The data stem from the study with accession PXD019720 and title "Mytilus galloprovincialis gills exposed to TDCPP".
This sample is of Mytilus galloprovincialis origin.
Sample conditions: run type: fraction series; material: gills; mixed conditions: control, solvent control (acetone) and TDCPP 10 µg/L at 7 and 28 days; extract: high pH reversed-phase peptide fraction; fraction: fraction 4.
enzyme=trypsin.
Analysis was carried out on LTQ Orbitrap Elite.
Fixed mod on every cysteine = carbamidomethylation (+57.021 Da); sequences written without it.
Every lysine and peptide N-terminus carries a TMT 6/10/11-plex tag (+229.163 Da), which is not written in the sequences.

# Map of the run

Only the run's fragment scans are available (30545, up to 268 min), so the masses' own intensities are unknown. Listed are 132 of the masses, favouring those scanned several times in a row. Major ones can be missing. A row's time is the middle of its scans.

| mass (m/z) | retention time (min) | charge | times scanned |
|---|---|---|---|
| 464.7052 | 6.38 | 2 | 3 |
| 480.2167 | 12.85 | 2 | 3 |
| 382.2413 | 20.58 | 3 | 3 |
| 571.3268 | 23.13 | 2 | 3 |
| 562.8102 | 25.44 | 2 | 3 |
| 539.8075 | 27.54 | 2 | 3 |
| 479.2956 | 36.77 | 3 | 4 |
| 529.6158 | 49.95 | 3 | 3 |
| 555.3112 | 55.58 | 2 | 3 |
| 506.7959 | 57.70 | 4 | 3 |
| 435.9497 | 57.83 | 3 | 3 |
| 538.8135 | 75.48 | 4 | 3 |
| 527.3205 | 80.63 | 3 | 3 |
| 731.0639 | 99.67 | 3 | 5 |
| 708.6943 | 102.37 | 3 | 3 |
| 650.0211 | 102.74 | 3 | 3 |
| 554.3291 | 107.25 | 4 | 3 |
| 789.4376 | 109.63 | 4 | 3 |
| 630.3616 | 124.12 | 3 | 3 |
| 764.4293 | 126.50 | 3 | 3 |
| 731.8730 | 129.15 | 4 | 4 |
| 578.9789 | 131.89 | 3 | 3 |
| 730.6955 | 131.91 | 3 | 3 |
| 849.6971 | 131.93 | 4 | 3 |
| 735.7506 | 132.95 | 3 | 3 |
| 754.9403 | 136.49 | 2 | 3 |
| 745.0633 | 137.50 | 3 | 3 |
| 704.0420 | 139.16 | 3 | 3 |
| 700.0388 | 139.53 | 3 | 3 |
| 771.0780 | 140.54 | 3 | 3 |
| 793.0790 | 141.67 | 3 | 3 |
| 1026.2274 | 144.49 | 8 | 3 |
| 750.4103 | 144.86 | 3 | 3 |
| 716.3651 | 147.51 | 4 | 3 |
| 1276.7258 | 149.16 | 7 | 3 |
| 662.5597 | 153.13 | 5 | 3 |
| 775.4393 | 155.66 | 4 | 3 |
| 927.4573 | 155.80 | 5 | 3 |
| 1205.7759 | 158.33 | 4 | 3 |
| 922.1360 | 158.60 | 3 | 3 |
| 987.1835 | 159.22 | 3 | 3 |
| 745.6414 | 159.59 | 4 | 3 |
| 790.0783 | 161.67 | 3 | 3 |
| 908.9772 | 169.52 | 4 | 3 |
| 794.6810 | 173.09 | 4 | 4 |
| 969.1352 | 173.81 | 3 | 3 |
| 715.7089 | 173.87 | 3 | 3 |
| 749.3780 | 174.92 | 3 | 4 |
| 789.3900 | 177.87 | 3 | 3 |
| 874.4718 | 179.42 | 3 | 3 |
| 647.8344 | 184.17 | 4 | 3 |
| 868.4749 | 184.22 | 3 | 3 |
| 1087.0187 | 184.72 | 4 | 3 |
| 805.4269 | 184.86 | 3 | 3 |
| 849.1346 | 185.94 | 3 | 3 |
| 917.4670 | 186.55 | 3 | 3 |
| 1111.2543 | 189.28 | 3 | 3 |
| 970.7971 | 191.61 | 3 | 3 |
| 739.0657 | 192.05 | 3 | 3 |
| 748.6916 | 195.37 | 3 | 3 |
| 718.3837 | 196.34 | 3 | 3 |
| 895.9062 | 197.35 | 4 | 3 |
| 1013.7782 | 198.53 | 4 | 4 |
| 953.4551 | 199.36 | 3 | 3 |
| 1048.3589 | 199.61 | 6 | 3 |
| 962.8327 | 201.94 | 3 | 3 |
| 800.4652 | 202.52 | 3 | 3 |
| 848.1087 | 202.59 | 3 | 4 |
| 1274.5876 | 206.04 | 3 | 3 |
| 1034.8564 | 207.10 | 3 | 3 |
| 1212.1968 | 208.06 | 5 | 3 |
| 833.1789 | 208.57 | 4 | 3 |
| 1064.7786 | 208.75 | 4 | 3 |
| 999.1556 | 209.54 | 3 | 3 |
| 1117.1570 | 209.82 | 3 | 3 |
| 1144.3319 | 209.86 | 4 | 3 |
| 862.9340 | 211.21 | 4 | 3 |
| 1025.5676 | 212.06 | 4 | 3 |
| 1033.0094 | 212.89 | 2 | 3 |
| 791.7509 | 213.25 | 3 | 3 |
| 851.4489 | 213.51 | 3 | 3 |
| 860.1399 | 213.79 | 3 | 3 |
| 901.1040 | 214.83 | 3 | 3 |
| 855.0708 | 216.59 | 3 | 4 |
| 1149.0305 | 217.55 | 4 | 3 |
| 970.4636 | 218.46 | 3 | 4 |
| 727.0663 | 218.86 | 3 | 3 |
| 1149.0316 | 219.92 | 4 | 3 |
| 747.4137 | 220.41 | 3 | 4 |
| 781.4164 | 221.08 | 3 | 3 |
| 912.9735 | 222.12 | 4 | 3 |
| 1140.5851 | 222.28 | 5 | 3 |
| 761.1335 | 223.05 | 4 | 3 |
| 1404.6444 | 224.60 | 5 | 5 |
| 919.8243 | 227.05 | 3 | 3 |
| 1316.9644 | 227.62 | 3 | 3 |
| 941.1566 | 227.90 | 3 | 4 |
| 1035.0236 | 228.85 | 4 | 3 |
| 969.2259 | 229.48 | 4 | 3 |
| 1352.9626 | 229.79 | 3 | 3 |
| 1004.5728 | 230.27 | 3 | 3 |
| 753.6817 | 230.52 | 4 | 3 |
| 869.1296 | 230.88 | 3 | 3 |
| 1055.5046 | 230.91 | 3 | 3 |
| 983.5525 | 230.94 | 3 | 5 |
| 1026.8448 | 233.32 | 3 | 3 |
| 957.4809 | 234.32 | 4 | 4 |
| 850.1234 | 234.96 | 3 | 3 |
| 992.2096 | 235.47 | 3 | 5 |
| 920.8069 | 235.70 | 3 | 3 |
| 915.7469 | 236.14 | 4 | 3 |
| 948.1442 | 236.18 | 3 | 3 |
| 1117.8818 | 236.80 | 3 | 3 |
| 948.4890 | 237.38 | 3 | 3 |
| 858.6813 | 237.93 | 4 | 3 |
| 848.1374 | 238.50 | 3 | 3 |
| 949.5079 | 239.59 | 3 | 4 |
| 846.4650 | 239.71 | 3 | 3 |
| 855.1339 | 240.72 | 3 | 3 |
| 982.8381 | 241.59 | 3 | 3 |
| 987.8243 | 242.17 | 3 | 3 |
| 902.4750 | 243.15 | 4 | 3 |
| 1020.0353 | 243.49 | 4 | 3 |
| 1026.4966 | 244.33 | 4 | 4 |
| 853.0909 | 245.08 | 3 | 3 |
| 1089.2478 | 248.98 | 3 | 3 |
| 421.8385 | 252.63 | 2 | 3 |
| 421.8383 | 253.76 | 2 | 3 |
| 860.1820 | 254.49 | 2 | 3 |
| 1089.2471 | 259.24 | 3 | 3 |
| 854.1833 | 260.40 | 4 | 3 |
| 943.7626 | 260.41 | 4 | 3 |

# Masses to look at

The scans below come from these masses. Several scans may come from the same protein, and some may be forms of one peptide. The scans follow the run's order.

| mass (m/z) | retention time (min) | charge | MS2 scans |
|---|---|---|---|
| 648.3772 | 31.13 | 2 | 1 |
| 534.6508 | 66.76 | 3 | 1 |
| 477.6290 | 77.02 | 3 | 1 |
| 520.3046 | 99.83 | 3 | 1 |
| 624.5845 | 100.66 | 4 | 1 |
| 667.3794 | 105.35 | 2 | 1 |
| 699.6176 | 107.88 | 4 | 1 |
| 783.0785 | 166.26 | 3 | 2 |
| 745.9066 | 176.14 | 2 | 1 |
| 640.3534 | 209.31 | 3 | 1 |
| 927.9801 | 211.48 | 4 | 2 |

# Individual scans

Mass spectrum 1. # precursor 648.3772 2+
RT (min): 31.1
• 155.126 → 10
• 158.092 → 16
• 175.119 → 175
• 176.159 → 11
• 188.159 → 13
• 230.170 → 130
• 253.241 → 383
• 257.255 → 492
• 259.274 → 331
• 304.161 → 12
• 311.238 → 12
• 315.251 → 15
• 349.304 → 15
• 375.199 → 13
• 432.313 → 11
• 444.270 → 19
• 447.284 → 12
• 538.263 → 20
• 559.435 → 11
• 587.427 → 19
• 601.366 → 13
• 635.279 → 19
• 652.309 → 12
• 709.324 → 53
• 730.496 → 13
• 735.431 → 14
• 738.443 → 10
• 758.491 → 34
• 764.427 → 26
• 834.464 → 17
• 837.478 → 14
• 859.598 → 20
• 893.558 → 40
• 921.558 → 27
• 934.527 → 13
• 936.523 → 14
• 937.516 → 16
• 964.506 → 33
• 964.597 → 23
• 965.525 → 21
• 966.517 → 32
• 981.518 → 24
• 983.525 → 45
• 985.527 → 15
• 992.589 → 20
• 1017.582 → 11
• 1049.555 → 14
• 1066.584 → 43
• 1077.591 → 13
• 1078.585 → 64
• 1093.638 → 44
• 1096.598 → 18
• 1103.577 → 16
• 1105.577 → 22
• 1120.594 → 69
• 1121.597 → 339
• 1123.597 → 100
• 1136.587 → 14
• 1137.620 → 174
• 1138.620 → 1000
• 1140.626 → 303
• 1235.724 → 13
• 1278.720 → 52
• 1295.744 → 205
Suggested sequence: KGNYAER
Estimated confidence: 0.90
Protein: Histone H2A (MGAL_10B000810, A0A8B6F4A1)
Peak annotations: 158.092 (y1-NH3); 175.119 (y1); 230.170 (cleaved tag); 304.161 (y2); 375.199 (y3); 538.263 (y4); 559.435 (a1); 587.427 (b1); 635.279 (y5-NH3); 652.309 (y5); 709.324 (y6); 730.496 (a3); 758.491 (b3); 893.558 (a4); 921.558 (b4); 964.597 (a5); 992.589 (b5); 1295.744 (p)

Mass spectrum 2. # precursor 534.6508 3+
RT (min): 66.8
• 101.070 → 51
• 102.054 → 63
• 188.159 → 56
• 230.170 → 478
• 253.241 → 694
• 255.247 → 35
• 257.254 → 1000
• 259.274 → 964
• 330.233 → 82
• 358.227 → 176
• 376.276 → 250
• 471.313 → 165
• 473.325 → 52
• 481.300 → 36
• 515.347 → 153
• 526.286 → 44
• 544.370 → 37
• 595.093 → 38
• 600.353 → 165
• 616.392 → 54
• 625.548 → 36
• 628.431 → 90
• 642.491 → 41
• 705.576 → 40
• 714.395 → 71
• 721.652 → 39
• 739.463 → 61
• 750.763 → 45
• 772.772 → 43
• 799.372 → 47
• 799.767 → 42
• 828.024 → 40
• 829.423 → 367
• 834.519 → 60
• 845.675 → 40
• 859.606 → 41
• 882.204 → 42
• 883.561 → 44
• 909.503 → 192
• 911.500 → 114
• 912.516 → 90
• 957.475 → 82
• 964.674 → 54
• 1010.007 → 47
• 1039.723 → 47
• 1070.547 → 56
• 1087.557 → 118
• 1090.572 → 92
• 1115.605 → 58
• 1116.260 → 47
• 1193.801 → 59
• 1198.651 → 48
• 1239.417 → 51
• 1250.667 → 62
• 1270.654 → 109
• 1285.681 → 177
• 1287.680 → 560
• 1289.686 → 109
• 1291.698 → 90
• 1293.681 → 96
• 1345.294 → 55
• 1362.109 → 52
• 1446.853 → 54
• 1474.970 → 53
Suggested sequence: QLENDQLRK
Estimated confidence: 0.99
Protein: Spectrin alpha (MGAL_10B045158, A0A8B6D810)
Peak annotations: 101.070 (immonium Q); 102.054 (immonium E); 230.170 (cleaved tag); 330.233 (a1); 358.227 (b1); 376.276 (y1); 471.313 (b2); 515.347 (y2-NH3); 600.353 (b3); 628.431 (y3-NH3); 714.395 (b4); 829.423 (b5); 957.475 (b6); 1070.547 (b7)

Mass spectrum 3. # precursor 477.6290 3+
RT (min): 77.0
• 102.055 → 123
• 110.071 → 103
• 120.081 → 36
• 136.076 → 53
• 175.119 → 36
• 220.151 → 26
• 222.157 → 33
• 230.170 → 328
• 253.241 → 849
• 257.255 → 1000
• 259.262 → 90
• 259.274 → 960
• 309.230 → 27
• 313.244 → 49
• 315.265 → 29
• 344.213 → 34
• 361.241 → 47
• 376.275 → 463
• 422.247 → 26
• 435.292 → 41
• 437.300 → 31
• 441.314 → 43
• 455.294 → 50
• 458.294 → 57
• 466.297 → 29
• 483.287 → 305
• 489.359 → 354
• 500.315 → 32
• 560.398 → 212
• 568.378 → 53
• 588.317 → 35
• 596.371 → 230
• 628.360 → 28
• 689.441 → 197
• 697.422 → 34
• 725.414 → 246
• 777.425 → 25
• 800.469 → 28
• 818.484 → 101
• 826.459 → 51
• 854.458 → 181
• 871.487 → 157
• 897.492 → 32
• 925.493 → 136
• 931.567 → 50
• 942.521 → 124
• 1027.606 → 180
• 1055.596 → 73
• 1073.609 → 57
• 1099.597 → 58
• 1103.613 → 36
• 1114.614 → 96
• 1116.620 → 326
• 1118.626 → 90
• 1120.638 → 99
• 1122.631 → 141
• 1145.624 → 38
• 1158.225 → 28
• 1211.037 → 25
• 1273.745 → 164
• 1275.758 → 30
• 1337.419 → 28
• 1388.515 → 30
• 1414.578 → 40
Suggested sequence: NRLEEALK
Estimated confidence: 0.99
Protein: Spectrin alpha (MGAL_10B045158, A0A8B6D810)
Peak annotations: 102.055 (immonium E); 230.170 (cleaved tag); 344.213 (b1); 376.275 (y1); 483.287 (b2-NH3); 489.359 (y2); 500.315 (b2); 560.398 (y3); 596.371 (b3-NH3); 689.441 (y4); 725.414 (b4-NH3); 800.469 (y5-H2O); 818.484 (y5); 854.458 (b5-NH3); 871.487 (b5); 925.493 (b6-NH3); 931.567 (y6); 942.521 (b6); 1027.606 (a7); 1055.596 (b7)

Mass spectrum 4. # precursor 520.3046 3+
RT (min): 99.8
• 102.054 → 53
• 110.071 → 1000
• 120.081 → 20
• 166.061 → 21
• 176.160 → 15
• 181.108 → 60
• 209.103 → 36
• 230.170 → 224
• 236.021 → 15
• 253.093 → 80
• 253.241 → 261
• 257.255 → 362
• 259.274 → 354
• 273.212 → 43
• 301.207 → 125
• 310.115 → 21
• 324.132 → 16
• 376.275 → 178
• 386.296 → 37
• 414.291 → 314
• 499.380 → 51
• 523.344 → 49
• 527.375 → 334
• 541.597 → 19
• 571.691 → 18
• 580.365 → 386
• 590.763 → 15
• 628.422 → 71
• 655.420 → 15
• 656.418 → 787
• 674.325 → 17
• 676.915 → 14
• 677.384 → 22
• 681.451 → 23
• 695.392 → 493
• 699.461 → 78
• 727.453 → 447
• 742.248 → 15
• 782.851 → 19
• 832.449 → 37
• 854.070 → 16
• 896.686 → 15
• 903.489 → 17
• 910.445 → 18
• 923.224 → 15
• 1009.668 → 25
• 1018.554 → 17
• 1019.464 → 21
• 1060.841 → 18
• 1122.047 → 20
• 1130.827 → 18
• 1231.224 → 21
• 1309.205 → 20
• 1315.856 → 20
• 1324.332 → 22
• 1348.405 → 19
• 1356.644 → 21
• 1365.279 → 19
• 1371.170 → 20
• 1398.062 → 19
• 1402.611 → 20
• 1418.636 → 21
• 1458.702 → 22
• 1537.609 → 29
Suggested sequence: ALIEAHDGFK
Estimated confidence: 0.99
Protein: Spectrin alpha (MGAL_10B045158, A0A8B6D810)
Peak annotations: 102.054 (immonium E); 110.071 (immonium H); 120.081 (immonium F); 181.108 (int. AH-CO); 209.103 (int. AH); 230.170 (cleaved tag); 253.093 (int. HD); 273.212 (a1); 301.207 (b1); 310.115 (int. HDG); 324.132 (int. AHD); 376.275 (y1); 386.296 (a2); 414.291 (b2); 499.380 (a3); 523.344 (y2); 527.375 (b3); 580.365 (y3); 628.422 (a4); 656.418 (b4); 677.384 (y4-H2O); 695.392 (y4); 699.461 (a5); 727.453 (b5); 832.449 (y5); 903.489 (y6); 1018.554 (b8-H2O)

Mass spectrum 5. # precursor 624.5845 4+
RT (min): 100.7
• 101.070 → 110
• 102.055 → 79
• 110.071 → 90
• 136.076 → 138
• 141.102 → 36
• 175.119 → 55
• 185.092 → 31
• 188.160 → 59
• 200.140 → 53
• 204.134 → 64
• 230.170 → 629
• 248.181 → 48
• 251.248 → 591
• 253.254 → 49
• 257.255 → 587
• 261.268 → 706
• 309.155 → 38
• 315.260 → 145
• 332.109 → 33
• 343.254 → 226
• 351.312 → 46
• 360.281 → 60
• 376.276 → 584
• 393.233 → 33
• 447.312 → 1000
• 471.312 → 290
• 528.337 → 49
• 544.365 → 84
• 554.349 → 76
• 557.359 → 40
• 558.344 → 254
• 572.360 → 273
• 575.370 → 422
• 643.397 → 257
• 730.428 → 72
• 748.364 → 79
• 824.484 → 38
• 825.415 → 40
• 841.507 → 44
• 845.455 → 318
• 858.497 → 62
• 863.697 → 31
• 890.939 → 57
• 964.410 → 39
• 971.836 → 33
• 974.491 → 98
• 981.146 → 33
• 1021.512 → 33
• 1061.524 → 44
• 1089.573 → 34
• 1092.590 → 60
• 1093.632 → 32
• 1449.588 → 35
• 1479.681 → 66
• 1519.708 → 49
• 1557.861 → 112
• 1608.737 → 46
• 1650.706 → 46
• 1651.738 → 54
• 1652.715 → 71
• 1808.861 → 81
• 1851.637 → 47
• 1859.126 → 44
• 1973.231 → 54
Suggested sequence: LQTASDESYRDPTNLQAK
Estimated confidence: 0.99
Protein: Spectrin alpha (MGAL_10B045158, A0A8B6D810)
Peak annotations: 101.070 (immonium Q); 102.055 (immonium E); 136.076 (immonium Y); 230.170 (cleaved tag); 315.260 (a1); 332.109 (int. SDE); 343.254 (b1); 376.276 (y1); 447.312 (y2); 471.312 (b2); 544.365 (a3); 554.349 (b3-H2O); 557.359 (y3-H2O); 558.344 (y3-NH3); 572.360 (b3); 575.370 (y3); 643.397 (b4); 730.428 (b5); 748.364 (b11^2); 845.455 (b6); 974.491 (b7); 1061.524 (b8)

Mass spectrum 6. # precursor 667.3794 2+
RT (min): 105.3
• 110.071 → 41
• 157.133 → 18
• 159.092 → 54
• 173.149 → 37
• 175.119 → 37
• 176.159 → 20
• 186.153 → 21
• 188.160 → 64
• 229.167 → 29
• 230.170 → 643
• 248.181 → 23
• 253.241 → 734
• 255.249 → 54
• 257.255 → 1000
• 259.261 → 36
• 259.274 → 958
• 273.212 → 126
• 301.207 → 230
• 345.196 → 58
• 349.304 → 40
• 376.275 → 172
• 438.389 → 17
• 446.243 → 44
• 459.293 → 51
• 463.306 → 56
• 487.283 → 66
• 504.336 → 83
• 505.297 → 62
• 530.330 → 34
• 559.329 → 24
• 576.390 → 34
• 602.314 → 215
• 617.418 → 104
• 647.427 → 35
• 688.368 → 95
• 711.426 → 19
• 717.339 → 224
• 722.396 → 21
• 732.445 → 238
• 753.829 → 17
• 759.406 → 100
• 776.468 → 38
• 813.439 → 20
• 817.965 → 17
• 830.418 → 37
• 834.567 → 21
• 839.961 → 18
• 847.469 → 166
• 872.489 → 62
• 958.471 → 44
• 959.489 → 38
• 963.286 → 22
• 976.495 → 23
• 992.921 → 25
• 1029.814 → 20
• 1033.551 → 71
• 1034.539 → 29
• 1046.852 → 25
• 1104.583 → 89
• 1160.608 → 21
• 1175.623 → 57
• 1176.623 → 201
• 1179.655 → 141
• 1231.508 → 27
Suggested sequence: AWN(deam)DIQK
Estimated confidence: 0.99
Protein: Large subunit ribosomal protein L4e (MGAL_10B017633, A0A8B6BT14)
Peak annotations: 159.092 (immonium W); 230.170 (cleaved tag); 273.212 (a1); 301.207 (b1); 376.275 (y1); 459.293 (a2); 487.283 (b2); 504.336 (y2); 602.314 (b3); 617.418 (y3); 717.339 (b4); 732.445 (y4); 830.418 (b5); 847.469 (y5); 1033.551 (y6)

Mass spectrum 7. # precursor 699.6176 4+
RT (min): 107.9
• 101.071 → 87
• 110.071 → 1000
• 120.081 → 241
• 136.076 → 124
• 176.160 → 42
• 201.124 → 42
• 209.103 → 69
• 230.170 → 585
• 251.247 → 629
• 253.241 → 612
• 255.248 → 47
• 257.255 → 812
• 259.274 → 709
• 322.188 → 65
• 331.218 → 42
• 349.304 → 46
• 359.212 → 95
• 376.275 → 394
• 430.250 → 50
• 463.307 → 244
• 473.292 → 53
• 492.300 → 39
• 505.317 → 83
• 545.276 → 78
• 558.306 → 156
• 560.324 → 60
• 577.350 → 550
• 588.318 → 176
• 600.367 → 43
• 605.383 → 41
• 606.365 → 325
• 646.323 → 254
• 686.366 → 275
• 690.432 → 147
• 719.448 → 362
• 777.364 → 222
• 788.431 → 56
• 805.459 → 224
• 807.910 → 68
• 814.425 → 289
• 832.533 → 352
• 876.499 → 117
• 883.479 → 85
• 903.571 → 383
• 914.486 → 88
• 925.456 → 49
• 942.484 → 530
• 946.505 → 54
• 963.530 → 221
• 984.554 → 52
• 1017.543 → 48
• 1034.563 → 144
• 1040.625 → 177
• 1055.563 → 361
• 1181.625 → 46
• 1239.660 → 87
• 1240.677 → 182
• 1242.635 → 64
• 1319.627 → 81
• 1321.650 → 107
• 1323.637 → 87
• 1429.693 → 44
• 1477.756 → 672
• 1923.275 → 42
Suggested sequence: EGETMIKDDHFASADINSK
Estimated confidence: 0.99
Protein: Spectrin alpha (MGAL_10B045158, A0A8B6D810)
Peak annotations: 110.071 (immonium H); 120.081 (immonium F); 230.170 (cleaved tag); 331.218 (a1); 359.212 (b1); 376.275 (y1); 463.307 (y2); 545.276 (b3); 560.324 (y3-NH3); 577.350 (y3); 588.318 (int. KDD); 646.323 (b4); 690.432 (y4); 777.364 (b5); 788.431 (y5-NH3); 805.459 (y5); 807.910 (b10^2); 876.499 (y6); 946.505 (y7-NH3); 963.530 (y7); 1017.543 (y8-NH3); 1034.563 (y8); 1181.625 (y9); 1477.756 (b9)
Likely also present: EAQQQQLHALITEK [z=3] - 430.250 (b2); 505.317 (y2); 558.306 (b3); 606.365 (y3); 686.366 (b4); 719.448 (y4); 814.425 (b5); 832.533 (y5); 903.571 (y6); 942.484 (b6); 1040.625 (y7); 1055.563 (b7)

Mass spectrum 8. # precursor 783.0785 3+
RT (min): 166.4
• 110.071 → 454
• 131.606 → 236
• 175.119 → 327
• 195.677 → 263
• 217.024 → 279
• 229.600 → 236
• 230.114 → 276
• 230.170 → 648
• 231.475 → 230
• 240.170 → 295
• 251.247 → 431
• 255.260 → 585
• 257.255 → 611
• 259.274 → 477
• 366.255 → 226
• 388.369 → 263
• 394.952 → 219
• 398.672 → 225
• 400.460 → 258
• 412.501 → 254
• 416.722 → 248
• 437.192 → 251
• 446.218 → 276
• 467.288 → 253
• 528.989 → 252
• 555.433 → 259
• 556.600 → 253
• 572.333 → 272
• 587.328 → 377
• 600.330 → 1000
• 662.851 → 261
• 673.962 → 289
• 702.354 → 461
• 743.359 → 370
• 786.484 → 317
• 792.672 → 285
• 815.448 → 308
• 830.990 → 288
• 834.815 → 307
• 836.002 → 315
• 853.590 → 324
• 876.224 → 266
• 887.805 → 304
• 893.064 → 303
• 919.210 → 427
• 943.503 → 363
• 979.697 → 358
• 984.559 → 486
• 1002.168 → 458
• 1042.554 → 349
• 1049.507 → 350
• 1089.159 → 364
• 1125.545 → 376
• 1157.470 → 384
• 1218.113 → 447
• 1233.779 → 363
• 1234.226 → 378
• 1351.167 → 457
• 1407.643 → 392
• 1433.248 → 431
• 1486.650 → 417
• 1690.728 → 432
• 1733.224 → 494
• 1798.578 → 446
Suggested sequence: QNQIETQYANLLDLGNQR
Estimated confidence: 0.90
Protein: Spectrin alpha (MGAL_10B045158, A0A8B6D810)
Peak annotations: 175.119 (y1); 230.170 (cleaved tag); 572.333 (a3); 587.328 (y5); 600.330 (b3); 702.354 (y6); 943.503 (b6); 1042.554 (y9)

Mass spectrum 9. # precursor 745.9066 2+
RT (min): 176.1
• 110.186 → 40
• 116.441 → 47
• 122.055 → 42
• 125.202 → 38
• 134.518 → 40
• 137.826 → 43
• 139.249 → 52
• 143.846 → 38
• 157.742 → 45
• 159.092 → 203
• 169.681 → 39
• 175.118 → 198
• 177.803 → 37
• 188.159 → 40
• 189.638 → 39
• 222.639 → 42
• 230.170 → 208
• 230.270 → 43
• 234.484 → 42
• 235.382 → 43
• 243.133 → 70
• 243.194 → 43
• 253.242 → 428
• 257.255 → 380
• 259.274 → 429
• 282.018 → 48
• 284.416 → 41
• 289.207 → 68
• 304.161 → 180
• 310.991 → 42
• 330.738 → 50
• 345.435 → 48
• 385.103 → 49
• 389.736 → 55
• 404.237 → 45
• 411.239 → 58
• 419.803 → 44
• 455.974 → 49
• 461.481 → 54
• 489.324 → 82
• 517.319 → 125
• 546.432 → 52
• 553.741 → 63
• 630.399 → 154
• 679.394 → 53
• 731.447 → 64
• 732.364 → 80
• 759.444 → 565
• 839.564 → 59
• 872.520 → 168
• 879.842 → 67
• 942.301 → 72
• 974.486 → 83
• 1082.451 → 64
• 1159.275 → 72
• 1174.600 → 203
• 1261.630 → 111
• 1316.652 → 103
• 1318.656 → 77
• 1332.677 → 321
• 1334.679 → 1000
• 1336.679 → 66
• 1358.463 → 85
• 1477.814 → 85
Suggested sequence: SSLLELWEER
Estimated confidence: 0.99
Protein: Spectrin alpha (MGAL_10B045158, A0A8B6D810)
Peak annotations: 159.092 (immonium W); 175.118 (y1); 230.170 (cleaved tag); 289.207 (a1); 304.161 (y2); 404.237 (b2); 489.324 (a3); 517.319 (b3); 630.399 (b4); 731.447 (a5); 732.364 (y5); 759.444 (b5); 872.520 (b6); 974.486 (y7); 1174.600 (y9)

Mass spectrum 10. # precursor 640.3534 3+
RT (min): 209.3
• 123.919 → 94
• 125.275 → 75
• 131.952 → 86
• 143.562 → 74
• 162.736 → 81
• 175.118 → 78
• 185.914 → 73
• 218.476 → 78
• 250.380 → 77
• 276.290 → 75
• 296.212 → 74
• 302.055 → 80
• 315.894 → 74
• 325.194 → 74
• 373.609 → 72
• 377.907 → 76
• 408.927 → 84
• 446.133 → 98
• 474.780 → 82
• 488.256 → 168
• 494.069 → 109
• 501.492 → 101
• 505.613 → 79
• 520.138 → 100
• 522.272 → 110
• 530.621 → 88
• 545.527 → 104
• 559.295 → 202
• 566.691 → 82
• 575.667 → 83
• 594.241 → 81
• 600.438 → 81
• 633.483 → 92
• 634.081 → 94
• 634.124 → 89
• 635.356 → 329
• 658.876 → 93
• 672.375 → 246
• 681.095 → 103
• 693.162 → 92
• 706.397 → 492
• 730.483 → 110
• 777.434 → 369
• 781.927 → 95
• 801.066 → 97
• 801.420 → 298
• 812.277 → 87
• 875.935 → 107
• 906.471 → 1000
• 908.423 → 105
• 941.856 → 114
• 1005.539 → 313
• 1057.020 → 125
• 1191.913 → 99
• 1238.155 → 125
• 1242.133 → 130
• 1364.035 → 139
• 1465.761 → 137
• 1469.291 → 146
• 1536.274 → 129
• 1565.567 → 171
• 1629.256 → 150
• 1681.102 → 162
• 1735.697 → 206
Suggested sequence: EYLAAEVLELAGNAAR
Estimated confidence: 0.99
Protein: Histone H2A (MGAL_10B000810, A0A8B6F4A1)
Peak annotations: 175.118 (y1); 488.256 (y5); 522.272 (b2); 559.295 (y6); 635.356 (b3); 672.375 (y7); 706.397 (b4); 777.434 (b5); 801.420 (y8); 906.471 (b6); 1005.539 (b7)

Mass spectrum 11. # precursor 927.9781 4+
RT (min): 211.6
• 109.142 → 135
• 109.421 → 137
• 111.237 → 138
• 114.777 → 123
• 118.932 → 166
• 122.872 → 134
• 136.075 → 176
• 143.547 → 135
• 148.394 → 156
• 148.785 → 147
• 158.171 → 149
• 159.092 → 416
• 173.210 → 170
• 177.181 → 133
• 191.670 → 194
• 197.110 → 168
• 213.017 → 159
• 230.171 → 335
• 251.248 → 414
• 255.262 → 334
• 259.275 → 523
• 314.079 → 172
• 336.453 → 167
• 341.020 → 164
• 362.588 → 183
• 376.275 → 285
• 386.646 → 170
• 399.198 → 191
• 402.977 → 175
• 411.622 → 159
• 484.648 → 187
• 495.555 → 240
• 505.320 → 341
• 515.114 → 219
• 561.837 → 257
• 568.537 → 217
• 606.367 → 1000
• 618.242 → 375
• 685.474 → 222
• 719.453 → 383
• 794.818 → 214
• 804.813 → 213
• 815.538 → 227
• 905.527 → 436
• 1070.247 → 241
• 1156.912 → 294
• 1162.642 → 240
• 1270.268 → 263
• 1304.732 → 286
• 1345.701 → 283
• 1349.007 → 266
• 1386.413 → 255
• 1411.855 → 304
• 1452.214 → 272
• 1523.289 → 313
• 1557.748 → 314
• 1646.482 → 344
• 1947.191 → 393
Suggested sequence: KLDESYTFQQFSANVEEEEAWITEK
Estimated confidence: 0.90
Protein: Spectrin alpha (MGAL_10B045158, A0A8B6D810)
Peak annotations: 136.075 (immonium Y); 159.092 (immonium W); 230.171 (cleaved tag); 376.275 (y1); 505.320 (y2); 606.367 (y3); 719.453 (y4); 815.538 (b3); 905.527 (y5); 1345.701 (y9-H2O)

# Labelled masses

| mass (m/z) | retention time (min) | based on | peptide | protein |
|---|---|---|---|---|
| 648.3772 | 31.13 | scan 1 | KGNYAER | Histone H2A (A0A8B6F4A1) |
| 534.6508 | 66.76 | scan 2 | QLENDQLRK | Spectrin alpha (A0A8B6D810) |
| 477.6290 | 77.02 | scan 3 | NRLEEALK | Spectrin alpha (A0A8B6D810) |
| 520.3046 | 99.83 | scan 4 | ALIEAHDGFK | Spectrin alpha (A0A8B6D810) |
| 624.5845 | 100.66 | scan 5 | LQTASDESYRDPTNLQAK | Spectrin alpha (A0A8B6D810) |
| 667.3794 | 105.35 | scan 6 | AWN(deam)DIQK | Large subunit ribosomal protein L4e (A0A8B6BT14) |
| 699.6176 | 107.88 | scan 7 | EGETMIKDDHFASADINSK | Spectrin alpha (A0A8B6D810) |
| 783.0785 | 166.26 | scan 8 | QNQIETQYANLLDLGNQR | Spectrin alpha (A0A8B6D810) |
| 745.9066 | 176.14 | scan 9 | SSLLELWEER | Spectrin alpha (A0A8B6D810) |
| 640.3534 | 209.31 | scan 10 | EYLAAEVLELAGNAAR | Histone H2A (A0A8B6F4A1) |
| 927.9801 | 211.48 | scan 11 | KLDESYTFQQFSANVEEEEAWITEK | Spectrin alpha (A0A8B6D810) |

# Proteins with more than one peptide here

- Scans 1 and 10: 2 peptides of Histone H2A (MGAL_10B000810, A0A8B6F4A1). These scans cover residues 29-35 and 49-64 of its 262 residues.
- Scans 2, 3, 4, 5, 7, 8, 9 and 11: 8 peptides of Spectrin alpha (MGAL_10B045158, A0A8B6D810). These scans cover residues 67-84, 453-462, 787-794, 855-873, 1060-1077, 1822-1846, 2085-2094 and 2157-2165 of its 2423 residues.